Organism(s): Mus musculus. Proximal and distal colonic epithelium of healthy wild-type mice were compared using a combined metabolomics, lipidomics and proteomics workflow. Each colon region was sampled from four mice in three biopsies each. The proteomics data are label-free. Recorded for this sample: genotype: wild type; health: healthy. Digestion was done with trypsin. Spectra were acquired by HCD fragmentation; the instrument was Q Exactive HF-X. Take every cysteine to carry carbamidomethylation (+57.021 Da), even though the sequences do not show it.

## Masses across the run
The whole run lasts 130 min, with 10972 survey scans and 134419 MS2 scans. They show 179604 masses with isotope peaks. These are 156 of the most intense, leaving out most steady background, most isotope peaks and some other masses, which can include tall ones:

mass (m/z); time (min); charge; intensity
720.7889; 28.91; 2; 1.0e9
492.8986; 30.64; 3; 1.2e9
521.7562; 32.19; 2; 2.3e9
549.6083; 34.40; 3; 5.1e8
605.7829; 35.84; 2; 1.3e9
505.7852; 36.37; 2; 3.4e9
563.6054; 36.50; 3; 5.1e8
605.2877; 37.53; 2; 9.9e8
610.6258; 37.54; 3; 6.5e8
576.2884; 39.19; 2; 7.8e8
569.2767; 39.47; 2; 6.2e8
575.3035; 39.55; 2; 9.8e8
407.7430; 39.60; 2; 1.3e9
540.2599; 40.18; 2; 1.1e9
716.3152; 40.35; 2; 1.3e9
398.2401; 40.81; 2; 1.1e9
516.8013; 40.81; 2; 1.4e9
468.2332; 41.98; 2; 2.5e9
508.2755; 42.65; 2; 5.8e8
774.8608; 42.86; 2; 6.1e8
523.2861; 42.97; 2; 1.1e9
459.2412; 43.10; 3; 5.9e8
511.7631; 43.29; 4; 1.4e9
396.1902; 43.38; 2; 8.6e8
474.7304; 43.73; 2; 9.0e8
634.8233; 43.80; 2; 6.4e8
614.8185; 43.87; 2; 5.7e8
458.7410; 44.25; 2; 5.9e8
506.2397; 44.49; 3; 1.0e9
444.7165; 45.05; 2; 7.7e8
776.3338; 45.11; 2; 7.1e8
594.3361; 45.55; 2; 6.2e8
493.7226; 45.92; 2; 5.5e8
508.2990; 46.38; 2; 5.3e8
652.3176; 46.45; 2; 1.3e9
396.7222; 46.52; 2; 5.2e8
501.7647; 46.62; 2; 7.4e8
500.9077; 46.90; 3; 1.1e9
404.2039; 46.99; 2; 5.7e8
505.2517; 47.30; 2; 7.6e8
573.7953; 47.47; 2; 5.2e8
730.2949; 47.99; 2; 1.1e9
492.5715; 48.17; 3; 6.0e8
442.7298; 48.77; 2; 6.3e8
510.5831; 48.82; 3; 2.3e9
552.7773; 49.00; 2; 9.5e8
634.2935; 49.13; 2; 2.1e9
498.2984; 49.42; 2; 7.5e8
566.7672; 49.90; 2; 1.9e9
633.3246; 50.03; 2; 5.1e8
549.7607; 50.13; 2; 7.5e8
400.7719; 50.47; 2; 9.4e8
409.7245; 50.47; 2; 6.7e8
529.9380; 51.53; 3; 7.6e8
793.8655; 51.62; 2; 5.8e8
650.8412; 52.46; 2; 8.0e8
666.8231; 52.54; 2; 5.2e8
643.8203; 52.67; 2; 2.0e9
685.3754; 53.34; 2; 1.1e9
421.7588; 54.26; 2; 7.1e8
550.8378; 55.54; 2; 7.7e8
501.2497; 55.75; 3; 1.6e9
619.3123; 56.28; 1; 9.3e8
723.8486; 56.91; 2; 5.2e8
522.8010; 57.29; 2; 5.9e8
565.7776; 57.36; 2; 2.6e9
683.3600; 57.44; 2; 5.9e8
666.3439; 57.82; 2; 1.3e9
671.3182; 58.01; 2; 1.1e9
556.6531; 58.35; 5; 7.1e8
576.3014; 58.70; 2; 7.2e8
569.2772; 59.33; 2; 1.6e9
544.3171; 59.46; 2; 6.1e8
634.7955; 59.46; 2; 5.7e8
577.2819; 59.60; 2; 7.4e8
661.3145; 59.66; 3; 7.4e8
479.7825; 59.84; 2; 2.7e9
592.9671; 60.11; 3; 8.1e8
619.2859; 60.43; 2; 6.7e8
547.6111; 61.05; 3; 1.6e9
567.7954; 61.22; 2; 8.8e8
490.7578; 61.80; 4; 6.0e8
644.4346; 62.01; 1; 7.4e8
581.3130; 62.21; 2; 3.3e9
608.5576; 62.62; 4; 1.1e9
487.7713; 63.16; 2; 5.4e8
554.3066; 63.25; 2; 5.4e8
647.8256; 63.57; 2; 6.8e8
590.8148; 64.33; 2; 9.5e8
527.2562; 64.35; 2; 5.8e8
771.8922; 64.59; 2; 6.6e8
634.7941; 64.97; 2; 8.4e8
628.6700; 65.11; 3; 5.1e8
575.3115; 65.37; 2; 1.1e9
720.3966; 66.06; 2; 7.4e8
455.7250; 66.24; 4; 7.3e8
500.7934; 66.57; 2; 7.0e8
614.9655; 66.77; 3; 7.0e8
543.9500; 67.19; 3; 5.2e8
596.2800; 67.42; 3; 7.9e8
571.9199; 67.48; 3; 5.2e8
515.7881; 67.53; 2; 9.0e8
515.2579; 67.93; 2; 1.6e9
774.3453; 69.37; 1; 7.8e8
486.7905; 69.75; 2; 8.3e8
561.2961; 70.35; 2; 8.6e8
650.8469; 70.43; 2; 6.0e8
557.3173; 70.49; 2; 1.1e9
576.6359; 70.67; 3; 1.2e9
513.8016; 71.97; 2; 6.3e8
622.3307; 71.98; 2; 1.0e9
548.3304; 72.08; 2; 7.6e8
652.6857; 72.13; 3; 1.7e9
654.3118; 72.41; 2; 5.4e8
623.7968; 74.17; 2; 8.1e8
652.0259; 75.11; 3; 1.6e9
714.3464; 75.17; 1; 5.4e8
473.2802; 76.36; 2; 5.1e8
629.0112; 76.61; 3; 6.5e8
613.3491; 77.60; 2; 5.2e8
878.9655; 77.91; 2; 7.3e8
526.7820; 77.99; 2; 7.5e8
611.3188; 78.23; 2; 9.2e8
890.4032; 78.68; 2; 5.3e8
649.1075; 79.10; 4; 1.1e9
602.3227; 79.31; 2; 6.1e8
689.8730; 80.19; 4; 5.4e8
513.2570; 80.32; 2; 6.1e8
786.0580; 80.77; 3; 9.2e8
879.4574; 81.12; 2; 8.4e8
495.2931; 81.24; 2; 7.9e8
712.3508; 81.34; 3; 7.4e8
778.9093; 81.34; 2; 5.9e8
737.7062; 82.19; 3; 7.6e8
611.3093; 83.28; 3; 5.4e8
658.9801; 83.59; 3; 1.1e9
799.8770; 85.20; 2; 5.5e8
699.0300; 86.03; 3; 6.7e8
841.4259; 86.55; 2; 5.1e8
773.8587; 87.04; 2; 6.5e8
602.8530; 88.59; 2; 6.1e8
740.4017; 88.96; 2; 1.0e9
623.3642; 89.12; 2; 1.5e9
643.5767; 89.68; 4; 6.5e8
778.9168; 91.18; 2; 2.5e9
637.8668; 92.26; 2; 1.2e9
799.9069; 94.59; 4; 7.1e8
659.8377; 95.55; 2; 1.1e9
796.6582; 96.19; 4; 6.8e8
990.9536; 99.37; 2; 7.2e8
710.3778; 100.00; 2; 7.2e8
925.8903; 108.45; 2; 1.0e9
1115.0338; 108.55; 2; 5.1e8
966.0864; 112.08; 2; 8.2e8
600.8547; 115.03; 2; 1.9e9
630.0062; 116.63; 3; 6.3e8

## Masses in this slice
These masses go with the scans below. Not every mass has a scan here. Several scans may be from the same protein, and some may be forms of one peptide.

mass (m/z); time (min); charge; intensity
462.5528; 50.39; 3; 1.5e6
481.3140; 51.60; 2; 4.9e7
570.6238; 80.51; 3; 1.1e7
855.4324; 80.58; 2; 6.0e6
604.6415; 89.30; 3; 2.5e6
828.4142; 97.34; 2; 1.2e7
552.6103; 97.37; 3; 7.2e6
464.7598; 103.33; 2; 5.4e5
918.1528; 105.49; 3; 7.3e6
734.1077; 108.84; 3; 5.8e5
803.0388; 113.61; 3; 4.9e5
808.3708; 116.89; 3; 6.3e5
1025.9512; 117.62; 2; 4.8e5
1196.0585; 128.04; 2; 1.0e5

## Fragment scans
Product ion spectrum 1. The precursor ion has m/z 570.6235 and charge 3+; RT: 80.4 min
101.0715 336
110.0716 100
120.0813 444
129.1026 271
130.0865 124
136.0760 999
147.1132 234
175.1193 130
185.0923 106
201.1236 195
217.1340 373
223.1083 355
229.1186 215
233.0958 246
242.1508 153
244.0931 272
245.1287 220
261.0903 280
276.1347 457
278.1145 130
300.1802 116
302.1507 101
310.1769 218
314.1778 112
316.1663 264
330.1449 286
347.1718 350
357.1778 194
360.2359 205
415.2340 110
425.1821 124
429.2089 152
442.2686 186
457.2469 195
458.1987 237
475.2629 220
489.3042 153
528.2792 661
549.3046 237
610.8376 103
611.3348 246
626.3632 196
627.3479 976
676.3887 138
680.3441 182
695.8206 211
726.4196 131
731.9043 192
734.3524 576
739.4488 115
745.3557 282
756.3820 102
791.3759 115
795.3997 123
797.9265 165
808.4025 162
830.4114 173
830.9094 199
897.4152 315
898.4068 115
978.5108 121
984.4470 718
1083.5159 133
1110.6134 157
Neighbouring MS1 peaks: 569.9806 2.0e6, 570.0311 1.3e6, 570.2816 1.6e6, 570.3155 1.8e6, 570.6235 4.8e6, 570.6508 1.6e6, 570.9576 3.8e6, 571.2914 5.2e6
Call: NAKDVVVSYYNFYK, probability 99%
Peak annotations: 120.0813 -> imm. F, 129.1026 -> y1-18, 130.0865 -> y1-17, 136.0760 -> imm. Y, 147.1132 -> y1, 310.1769 -> y2, 425.1821 -> internal YNF, 429.2089 -> b4, 442.2686 -> internal KDVV, 457.2469 -> y3, 528.2792 -> b5, 627.3479 -> b6, 726.4196 -> b7, 734.3524 -> y5, 897.4152 -> y6, 984.4470 -> y7, 1083.5159 -> y8
Probable co-eluting peptide: YGIQMPAFSK, charge 2, m/z 571.29; its peaks: 549.3046 -> y5, 680.3441 -> y6, 808.4025 -> y7, 978.5108 -> y9

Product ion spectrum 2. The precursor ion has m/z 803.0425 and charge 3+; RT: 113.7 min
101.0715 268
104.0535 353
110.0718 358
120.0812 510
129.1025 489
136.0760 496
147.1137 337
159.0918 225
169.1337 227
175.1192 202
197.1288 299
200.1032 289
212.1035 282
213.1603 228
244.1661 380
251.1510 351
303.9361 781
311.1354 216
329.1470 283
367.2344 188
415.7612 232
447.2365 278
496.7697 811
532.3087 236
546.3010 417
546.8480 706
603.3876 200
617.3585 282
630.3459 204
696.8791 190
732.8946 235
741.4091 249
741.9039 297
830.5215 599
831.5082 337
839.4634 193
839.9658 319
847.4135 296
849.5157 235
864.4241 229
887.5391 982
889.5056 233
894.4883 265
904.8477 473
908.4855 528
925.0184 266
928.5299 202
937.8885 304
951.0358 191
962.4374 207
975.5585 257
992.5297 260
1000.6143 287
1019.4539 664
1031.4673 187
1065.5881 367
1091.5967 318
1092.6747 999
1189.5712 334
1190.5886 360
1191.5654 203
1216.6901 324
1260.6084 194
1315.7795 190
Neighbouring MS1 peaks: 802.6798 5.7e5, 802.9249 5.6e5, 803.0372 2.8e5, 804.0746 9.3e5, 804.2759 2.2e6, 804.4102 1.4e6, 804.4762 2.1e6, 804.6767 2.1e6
Call: SGTTWM[Oxidation]SEIMDMIYQGGKLDK, probability 45% / SGTTWMSEIM[Oxidation]DMIYQGGKLDK, probability 10% / SGTTWMSEIMDM[Oxidation]IYQGGKLDK, probability 10%
The fragments leave the site open.
Peak annotations (first sequence): 101.0715 -> imm. Q, 104.0535 -> imm. M, 129.1025 -> y1-18, 136.0760 -> imm. Y, 147.1137 -> y1, 159.0918 -> imm. W, 329.1470 -> b4-18, 617.3585 -> y6, 864.4241 -> y15^2, 908.4855 -> y8
Probable co-eluting peptide: VPFIHVGNQVVSELGPIVQFVK, charge 3, m/z 802.79; its peaks: 197.1288 -> b2, 887.5391 -> y8, 992.5297 -> b9, 1000.6143 -> y9, 1091.5967 -> b10, 1216.6901 -> y11

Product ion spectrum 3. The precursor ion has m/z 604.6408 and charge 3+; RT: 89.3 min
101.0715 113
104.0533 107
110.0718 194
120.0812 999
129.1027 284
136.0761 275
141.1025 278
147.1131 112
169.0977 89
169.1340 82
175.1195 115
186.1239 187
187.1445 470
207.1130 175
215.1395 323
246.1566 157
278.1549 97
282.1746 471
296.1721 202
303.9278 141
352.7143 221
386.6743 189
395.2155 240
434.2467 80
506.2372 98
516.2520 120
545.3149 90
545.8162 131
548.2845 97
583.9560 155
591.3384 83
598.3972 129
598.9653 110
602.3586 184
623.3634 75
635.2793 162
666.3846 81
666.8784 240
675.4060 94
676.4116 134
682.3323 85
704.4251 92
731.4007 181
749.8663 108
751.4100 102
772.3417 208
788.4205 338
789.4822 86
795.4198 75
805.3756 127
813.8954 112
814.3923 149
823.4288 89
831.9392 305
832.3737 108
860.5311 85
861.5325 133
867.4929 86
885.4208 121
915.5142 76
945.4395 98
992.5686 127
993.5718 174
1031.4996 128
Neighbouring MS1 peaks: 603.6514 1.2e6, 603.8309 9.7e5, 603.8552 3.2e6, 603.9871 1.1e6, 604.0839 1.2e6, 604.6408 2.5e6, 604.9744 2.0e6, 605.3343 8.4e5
Call: RTHPVLYLFYEDMK, probability 90%
Peak annotations: 104.0533 -> imm. M, 110.0718 -> imm. H, 120.0812 -> imm. F, 129.1027 -> y1-18, 136.0761 -> imm. Y, 147.1131 -> y1, 278.1549 -> y2, 296.1721 -> b5^2, 352.7143 -> b6^2, 395.2155 -> b3, 434.2467 -> b7^2, 591.3384 -> b5, 598.9653 -> precursor-17^3, 704.4251 -> b6, 867.4929 -> b7, 945.4395 -> y7

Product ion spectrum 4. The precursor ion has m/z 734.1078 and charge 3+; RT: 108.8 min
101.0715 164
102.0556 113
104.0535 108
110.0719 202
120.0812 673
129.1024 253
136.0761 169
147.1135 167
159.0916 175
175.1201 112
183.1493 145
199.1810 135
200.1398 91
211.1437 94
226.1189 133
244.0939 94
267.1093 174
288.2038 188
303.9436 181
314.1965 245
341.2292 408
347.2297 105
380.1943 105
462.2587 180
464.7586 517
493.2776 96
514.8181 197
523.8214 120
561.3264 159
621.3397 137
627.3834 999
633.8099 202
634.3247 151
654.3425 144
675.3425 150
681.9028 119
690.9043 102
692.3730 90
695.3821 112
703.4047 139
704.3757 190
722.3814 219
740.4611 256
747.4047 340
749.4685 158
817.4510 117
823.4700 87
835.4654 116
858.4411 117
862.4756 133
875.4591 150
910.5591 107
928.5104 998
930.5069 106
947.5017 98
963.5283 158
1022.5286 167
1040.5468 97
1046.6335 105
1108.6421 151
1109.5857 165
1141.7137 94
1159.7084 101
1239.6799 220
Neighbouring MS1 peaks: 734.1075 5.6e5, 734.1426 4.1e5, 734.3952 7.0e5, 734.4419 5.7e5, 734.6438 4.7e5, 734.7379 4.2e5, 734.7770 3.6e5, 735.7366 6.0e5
Call: IIK[Carbamyl]THLPLSLLPQSLLDQK, probability 30% / [Carbamyl]-IIKTHLPLSLLPQSLLDQK, probability 5%
The fragments leave the site open.
Peak annotations (first sequence): 101.0715 -> imm. Q, 110.0719 -> imm. H, 129.1024 -> y1-18, 147.1135 -> y1, 199.1810 -> a2, 464.7586 -> y8^2, 514.8181 -> b9-18^2, 523.8214 -> b9^2, 654.3425 -> internal PQSLLD, 703.4047 -> y6, 740.4611 -> b13-18^2, 749.4685 -> b6, 928.5104 -> y8, 1046.6335 -> b9, 1141.7137 -> b10-18, 1159.7084 -> b10

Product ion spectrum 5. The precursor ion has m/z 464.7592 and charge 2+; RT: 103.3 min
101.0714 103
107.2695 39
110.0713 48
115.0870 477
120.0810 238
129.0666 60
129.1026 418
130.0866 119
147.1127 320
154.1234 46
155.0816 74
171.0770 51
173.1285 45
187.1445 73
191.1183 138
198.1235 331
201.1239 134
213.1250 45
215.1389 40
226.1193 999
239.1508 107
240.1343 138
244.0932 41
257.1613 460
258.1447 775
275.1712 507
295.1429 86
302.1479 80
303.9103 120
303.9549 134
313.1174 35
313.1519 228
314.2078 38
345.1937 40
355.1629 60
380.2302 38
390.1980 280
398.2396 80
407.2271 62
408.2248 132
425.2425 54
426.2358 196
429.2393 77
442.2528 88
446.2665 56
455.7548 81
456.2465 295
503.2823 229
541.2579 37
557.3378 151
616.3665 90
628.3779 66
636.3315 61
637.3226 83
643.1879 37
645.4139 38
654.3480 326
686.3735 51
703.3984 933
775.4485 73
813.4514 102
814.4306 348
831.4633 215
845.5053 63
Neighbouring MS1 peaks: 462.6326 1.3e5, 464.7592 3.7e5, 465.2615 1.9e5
Call: PQSLLDQK, probability 99%
Peak annotations: 101.0714 -> imm. Q, 129.1026 -> y1-18, 130.0866 -> y1-17, 147.1127 -> y1, 173.1285 -> internal SL-28, 198.1235 -> a2, 201.1239 -> internal SL, 226.1193 -> b2, 244.0932 -> internal DQ, 257.1613 -> y2-18, 258.1447 -> y2-17, 275.1712 -> y2, 295.1429 -> b3-18, 313.1519 -> b3, 314.2078 -> internal SLL, 390.1980 -> y3, 398.2396 -> a4, 407.2271 -> y7-18^2, 408.2248 -> b4-18, 426.2358 -> b4, 455.7548 -> precursor-18^2, 456.2465 -> precursor-17^2, 503.2823 -> y4, 616.3665 -> y5, 636.3315 -> b6-18, 637.3226 -> b6-17, 654.3480 -> b6, 686.3735 -> y6-17, 703.3984 -> y6, 813.4514 -> y7-18, 814.4306 -> y7-17, 831.4633 -> y7

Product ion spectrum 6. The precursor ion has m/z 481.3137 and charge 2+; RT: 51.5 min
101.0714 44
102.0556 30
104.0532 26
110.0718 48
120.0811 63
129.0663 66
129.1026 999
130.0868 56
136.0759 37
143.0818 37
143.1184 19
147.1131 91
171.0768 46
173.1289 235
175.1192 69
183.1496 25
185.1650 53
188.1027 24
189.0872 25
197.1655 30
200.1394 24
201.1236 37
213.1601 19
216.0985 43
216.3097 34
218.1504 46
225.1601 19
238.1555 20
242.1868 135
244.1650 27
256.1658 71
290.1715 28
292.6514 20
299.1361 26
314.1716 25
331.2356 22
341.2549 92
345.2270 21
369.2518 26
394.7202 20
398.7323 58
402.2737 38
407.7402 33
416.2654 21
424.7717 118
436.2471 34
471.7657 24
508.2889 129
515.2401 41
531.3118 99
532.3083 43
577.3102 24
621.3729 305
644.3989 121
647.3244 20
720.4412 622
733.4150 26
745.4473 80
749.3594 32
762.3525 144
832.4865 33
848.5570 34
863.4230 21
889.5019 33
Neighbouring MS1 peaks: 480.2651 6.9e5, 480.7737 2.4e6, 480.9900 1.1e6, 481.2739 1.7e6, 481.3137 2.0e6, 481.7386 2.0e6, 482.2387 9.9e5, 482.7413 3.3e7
Call: IKVIYVAR, probability 99%
Peak annotations: 136.0759 -> imm. Y, 175.1192 -> y1, 225.1601 -> b2-17, 242.1868 -> b2, 341.2549 -> b3, 345.2270 -> y3, 424.7717 -> y7^2, 508.2889 -> y4, 621.3729 -> y5, 720.4412 -> y6

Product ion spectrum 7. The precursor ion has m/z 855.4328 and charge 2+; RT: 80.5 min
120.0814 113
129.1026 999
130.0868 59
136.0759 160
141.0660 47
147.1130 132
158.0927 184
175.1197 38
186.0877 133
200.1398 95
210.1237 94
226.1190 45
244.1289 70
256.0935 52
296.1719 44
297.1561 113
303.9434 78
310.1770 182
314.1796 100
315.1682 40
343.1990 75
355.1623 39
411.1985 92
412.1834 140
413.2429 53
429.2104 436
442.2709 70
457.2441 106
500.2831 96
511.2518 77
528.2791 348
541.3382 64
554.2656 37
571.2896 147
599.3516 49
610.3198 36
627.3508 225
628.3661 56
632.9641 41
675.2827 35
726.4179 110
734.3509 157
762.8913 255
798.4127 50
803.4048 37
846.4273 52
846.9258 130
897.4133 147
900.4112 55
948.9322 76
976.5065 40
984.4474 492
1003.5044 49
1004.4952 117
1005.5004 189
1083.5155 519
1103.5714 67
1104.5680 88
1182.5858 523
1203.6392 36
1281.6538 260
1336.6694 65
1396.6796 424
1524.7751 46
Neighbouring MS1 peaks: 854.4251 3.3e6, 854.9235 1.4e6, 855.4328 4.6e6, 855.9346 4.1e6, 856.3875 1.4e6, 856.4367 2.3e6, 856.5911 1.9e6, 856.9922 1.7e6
Same neutral mass as scan 1, at another charge and at about the same time. Shared peaks include scan 1's b7, y1, y2, y3, y5, y6, y7 and y8.
Call: NAKDVVVSYYNFYK, probability 99%
Peak annotations: 120.0814 -> imm. F, 129.1026 -> y1-18, 130.0868 -> y1-17, 136.0759 -> imm. Y, 147.1130 -> y1, 158.0927 -> a2, 186.0877 -> b2, 200.1398 -> internal AK, 244.1289 -> internal KD, 296.1719 -> b3-18, 297.1561 -> b3-17, 310.1770 -> y2, 314.1796 -> b3, 315.1682 -> internal AKD, 343.1990 -> internal KDV, 411.1985 -> b4-18, 412.1834 -> b4-17, 413.2429 -> internal DVVV, 429.2104 -> b4, 457.2441 -> y3, 500.2831 -> a5, 511.2518 -> b5-17, 528.2791 -> b5, 554.2656 -> y4-17, 571.2896 -> y4, 599.3516 -> a6, 610.3198 -> b6-17, 627.3508 -> b6, 726.4179 -> b7, 734.3509 -> y5, 762.8913 -> y12^2, 798.4127 -> y13^2, 846.4273 -> precursor-18^2, 846.9258 -> precursor-17^2, 897.4133 -> y6, 976.5065 -> b9, 984.4474 -> y7, 1083.5155 -> y8, 1182.5858 -> y9, 1281.6538 -> y10, 1396.6796 -> y11, 1524.7751 -> y12

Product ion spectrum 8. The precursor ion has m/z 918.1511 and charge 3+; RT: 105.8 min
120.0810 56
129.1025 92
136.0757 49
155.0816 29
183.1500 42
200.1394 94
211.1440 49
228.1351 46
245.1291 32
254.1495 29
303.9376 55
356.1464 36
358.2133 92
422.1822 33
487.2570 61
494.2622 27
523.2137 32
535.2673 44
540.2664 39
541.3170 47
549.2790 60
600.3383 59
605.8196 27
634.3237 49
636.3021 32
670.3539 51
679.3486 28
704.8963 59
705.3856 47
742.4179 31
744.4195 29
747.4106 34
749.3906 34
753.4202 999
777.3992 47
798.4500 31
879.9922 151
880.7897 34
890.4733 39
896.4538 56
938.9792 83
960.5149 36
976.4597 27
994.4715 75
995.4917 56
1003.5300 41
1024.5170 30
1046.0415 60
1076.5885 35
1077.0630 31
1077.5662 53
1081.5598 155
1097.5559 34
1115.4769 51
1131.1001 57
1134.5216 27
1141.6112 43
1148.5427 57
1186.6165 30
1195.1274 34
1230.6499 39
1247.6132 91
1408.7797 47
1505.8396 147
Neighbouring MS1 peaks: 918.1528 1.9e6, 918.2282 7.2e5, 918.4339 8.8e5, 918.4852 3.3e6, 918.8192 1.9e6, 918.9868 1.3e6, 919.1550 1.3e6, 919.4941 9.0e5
Call: IPFLEFSCPGVPPGLETLKETPAPR, probability 98%
Peak annotations: 120.0810 -> imm. F, 155.0816 -> internal PG, 183.1500 -> a2, 211.1440 -> b2, 245.1291 -> internal PF, 254.1495 -> internal PGV, 358.2133 -> b3, 487.2570 -> internal PFLE, 494.2622 -> internal PPGLE, 541.3170 -> y5, 600.3383 -> b5, 634.3237 -> internal PFLEF, 670.3539 -> y6, 704.8963 -> y13^2, 744.4195 -> y14-18^2, 747.4106 -> b6, 753.4202 -> y14^2, 798.4500 -> y7, 879.9922 -> y17^2, 976.4597 -> b8-18, 994.4715 -> b8, 1003.5300 -> y19^2, 1077.0630 -> y20^2, 1077.5662 -> y20^2 13C, 1097.5559 -> b20-18^2, 1141.6112 -> y10, 1148.5427 -> b10, 1247.6132 -> b11, 1408.7797 -> y13, 1505.8396 -> y14

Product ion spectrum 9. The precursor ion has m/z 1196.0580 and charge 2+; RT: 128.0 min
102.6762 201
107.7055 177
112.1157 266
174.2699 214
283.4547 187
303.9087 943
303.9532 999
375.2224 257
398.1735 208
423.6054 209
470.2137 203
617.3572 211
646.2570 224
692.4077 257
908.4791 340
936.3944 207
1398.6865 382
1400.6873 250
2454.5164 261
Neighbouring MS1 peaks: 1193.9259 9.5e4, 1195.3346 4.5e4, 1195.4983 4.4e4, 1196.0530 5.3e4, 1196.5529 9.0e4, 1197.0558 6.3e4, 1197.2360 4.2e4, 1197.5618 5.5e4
Call: SGTTWMSEIMDMIYQGGKLDK, probability 60%
Peak annotations: 375.2224 -> y3, 617.3572 -> y6, 646.2570 -> b6-18, 908.4791 -> y8, 1398.6865 -> y12

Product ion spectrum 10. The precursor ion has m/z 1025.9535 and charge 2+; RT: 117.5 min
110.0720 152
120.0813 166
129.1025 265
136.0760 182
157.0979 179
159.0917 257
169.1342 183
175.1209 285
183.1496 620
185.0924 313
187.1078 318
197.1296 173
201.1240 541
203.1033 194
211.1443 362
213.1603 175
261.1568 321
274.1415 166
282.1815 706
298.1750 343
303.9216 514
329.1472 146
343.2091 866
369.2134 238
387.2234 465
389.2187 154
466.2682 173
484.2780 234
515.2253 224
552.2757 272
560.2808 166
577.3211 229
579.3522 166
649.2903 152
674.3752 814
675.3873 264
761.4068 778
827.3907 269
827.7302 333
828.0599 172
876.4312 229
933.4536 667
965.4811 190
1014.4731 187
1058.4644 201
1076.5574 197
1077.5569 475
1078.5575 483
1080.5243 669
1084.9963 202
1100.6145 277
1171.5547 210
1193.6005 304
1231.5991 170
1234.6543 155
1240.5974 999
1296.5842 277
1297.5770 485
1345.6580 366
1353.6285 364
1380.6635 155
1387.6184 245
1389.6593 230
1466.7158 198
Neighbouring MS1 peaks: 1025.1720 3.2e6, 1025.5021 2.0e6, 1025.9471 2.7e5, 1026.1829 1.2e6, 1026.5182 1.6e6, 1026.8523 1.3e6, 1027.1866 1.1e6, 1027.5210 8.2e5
Call: SGTTWMSEIMDM[Oxidation]IYQGGK, probability 50% / SGTTWMSEIM[Oxidation]DMIYQGGK, probability 40%
The fragments leave the site open.
Peak annotations (first sequence): 129.1025 -> y1-18, 136.0760 -> imm. Y, 159.0917 -> imm. W, 187.1078 -> y2-17, 261.1568 -> y3, 329.1472 -> b4-18, 389.2187 -> y4, 515.2253 -> b5-18, 552.2757 -> y5, 1058.4644 -> y9, 1171.5547 -> y10, 1387.6184 -> y12
Probable co-eluting peptide: LSVSPLPTLTEDDELLCLFGDSPPHPAR, charge 3, m/z 1026.18; its peaks: 175.1209 -> y1, 201.1240 -> b2, 343.2091 -> y3, 387.2234 -> b4, 484.2780 -> b5, 577.3211 -> y5, 674.3752 -> y6, 761.4068 -> y7, 876.4312 -> y8, 933.4536 -> y9, 1080.5243 -> y10, 1193.6005 -> y11, 1466.7158 -> y13

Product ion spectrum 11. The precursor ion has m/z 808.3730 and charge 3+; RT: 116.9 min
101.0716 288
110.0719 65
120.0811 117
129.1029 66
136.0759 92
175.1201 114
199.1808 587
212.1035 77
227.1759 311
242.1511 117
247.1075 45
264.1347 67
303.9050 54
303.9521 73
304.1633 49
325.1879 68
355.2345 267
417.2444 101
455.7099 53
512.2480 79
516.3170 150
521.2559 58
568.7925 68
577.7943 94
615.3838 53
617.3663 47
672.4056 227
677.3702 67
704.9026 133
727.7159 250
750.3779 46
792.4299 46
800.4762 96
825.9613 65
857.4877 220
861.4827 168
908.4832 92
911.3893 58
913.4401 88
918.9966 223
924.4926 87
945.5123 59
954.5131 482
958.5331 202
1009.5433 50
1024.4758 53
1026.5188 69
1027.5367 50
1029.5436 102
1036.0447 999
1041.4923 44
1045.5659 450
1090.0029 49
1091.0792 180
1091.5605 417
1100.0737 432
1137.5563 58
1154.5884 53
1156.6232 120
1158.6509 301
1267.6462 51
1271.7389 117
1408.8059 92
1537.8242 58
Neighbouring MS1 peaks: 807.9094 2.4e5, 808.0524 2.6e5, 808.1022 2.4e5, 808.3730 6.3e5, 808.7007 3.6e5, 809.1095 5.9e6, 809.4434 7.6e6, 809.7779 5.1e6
Call: SGTTWM[Oxidation]SEIM[Oxidation]DMIYQGGKLDK, probability 40% / SGTTWMSEIM[Oxidation]DM[Oxidation]IYQGGKLDK, probability 10% / SGTTWM[Oxidation]SEIMDM[Oxidation]IYQGGKLDK, probability 10%
The fragments leave the site open.
Peak annotations (first sequence): 101.0716 -> imm. Q, 129.1029 -> y1-18, 136.0759 -> imm. Y, 617.3663 -> y6, 908.4832 -> y8, 1267.6462 -> y11
Probable co-eluting peptide: LLQYADALEHLLSTGQGVVLER, charge 3, m/z 809.11; its peaks: 175.1201 -> y1, 227.1759 -> b2, 304.1633 -> y2, 355.2345 -> b3, 417.2444 -> y3, 516.3170 -> y4, 615.3838 -> y5, 672.4056 -> y6, 857.4877 -> y8, 958.5331 -> y9, 1045.5659 -> y10, 1154.5884 -> b10, 1158.6509 -> y11, 1271.7389 -> y12, 1537.8242 -> y14

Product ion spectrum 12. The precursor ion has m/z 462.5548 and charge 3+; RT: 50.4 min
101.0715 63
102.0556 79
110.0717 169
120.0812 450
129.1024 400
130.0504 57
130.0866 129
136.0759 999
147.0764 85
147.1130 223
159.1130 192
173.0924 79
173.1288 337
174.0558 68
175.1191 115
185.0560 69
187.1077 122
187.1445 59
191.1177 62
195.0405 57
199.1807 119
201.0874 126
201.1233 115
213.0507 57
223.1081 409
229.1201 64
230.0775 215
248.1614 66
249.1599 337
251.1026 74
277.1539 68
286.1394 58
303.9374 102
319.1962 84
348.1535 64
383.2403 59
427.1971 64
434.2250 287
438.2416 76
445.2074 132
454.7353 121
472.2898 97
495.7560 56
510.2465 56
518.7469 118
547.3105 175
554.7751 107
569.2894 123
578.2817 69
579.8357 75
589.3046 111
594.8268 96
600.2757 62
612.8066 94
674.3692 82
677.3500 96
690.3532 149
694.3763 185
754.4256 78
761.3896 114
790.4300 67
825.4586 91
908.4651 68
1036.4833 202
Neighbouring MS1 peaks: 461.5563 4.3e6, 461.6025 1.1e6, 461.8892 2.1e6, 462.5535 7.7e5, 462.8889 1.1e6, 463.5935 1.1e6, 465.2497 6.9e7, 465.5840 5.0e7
Call: VSYGSW[Dioxidation]YQHVK, probability 70%
Peak annotations: 101.0715 -> imm. Q, 110.0717 -> imm. H, 129.1024 -> y1-18, 130.0866 -> y1-17, 136.0759 -> imm. Y, 147.1130 -> y1, 159.1130 -> a2, 187.1077 -> b2, 383.2403 -> y3, 518.7469 -> y8^2, 600.2757 -> y9^2, 674.3692 -> y5, 1036.4833 -> y8

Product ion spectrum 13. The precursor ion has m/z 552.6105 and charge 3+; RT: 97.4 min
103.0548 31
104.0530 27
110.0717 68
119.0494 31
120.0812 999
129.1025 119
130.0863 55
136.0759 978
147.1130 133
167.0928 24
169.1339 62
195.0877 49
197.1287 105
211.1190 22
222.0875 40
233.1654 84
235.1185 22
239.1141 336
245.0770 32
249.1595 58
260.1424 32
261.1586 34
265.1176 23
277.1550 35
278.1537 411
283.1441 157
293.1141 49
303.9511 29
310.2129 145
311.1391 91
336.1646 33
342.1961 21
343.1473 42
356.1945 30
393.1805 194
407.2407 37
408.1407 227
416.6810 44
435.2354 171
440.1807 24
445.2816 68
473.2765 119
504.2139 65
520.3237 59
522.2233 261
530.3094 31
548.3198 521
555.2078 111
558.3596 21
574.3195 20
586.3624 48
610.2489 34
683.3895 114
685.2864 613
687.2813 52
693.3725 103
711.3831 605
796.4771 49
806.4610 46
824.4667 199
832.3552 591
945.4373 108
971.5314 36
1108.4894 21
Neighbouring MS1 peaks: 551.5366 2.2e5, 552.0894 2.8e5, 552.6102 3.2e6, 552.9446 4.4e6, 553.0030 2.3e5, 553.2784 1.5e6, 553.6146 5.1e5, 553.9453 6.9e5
Compared with scan 3, this peptide measures about 156.09 Da lighter. Shared peaks include that scan's y1, y2 and y7. Shifted by that mass, divided by the ion's charge: that scan's b7^2 to 356.1945 (b6^2 here).
Call: THPVLYLFYEDMK, probability 99%
Peak annotations: 104.0530 -> imm. M, 110.0717 -> imm. H, 120.0812 -> imm. F, 129.1025 -> y1-18, 130.0863 -> y1-17, 136.0759 -> imm. Y, 147.1130 -> y1, 169.1339 -> internal PV-28, 197.1287 -> internal PV, 211.1190 -> a2, 233.1654 -> internal LF-28, 235.1185 -> internal HP, 239.1141 -> b2, 245.0770 -> internal ED, 249.1595 -> internal LY-28, 260.1424 -> y2-18, 261.1586 -> internal LF, 265.1176 -> internal YE-28, 277.1550 -> internal LY, 278.1537 -> y2, 283.1441 -> internal FY-28, 293.1141 -> internal YE, 310.2129 -> internal PVL, 311.1391 -> internal FY, 336.1646 -> b3, 343.1473 -> y5^2, 356.1945 -> b6^2, 393.1805 -> y3, 407.2407 -> a4, 408.1407 -> internal YED, 416.6810 -> y6^2, 435.2354 -> b4, 440.1807 -> internal FYE, 473.2765 -> internal PVLY, 504.2139 -> y4-18, 520.3237 -> a5, 522.2233 -> y4, 530.3094 -> b5-18, 548.3198 -> b5, 555.2078 -> internal FYED, 586.3624 -> internal PVLYL, 683.3895 -> a6, 685.2864 -> y5, 693.3725 -> b6-18, 711.3831 -> b6, 796.4771 -> a7, 806.4610 -> b7-18, 824.4667 -> b7, 832.3552 -> y6, 945.4373 -> y7, 971.5314 -> b8

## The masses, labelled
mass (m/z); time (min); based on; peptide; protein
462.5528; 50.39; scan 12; VSYGSW[Dioxidation]YQHVK (uncertain); Sult1a1, if the peptide is right
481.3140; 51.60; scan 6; IKVIYVAR; Sult1a1
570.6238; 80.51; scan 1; NAKDVVVSYYNFYK; Sult1a1
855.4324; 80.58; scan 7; NAKDVVVSYYNFYK; Sult1a1
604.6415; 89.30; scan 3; RTHPVLYLFYEDMK; Sult1a1
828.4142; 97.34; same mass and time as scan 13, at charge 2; THPVLYLFYEDMK; Sult1a1
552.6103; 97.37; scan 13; THPVLYLFYEDMK; Sult1a1
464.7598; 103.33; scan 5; PQSLLDQK; Sult1a1
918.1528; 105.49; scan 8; IPFLEFSCPGVPPGLETLKETPAPR; Sult1a1
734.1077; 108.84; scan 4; IIK[Carbamyl]THLPLSLLPQSLLDQK (only a guess); Sult1a1, if the peptide is right
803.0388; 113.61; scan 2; SGTTWM[Oxidation]SEIMDMIYQGGKLDK (only a guess); a variant or close relative of Sult1a1, if the peptide is right
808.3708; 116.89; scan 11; SGTTWM[Oxidation]SEIM[Oxidation]DMIYQGGKLDK (only a guess); a variant or close relative of Sult1a1, if the peptide is right
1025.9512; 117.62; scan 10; SGTTWMSEIMDM[Oxidation]IYQGGK (site uncertain); a variant or close relative of Sult1a1
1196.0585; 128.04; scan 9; SGTTWMSEIMDMIYQGGKLDK (uncertain); a variant or close relative of Sult1a1, if the peptide is right

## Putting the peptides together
- Scans 1, 3, 5, 6, 7, 8, 10 and 13: 7 peptides of Sulfotransferase 1A1 (Sult1a1, P52840) or of its close relatives. Scans 2, 4, 9, 11 and 12 may belong here too.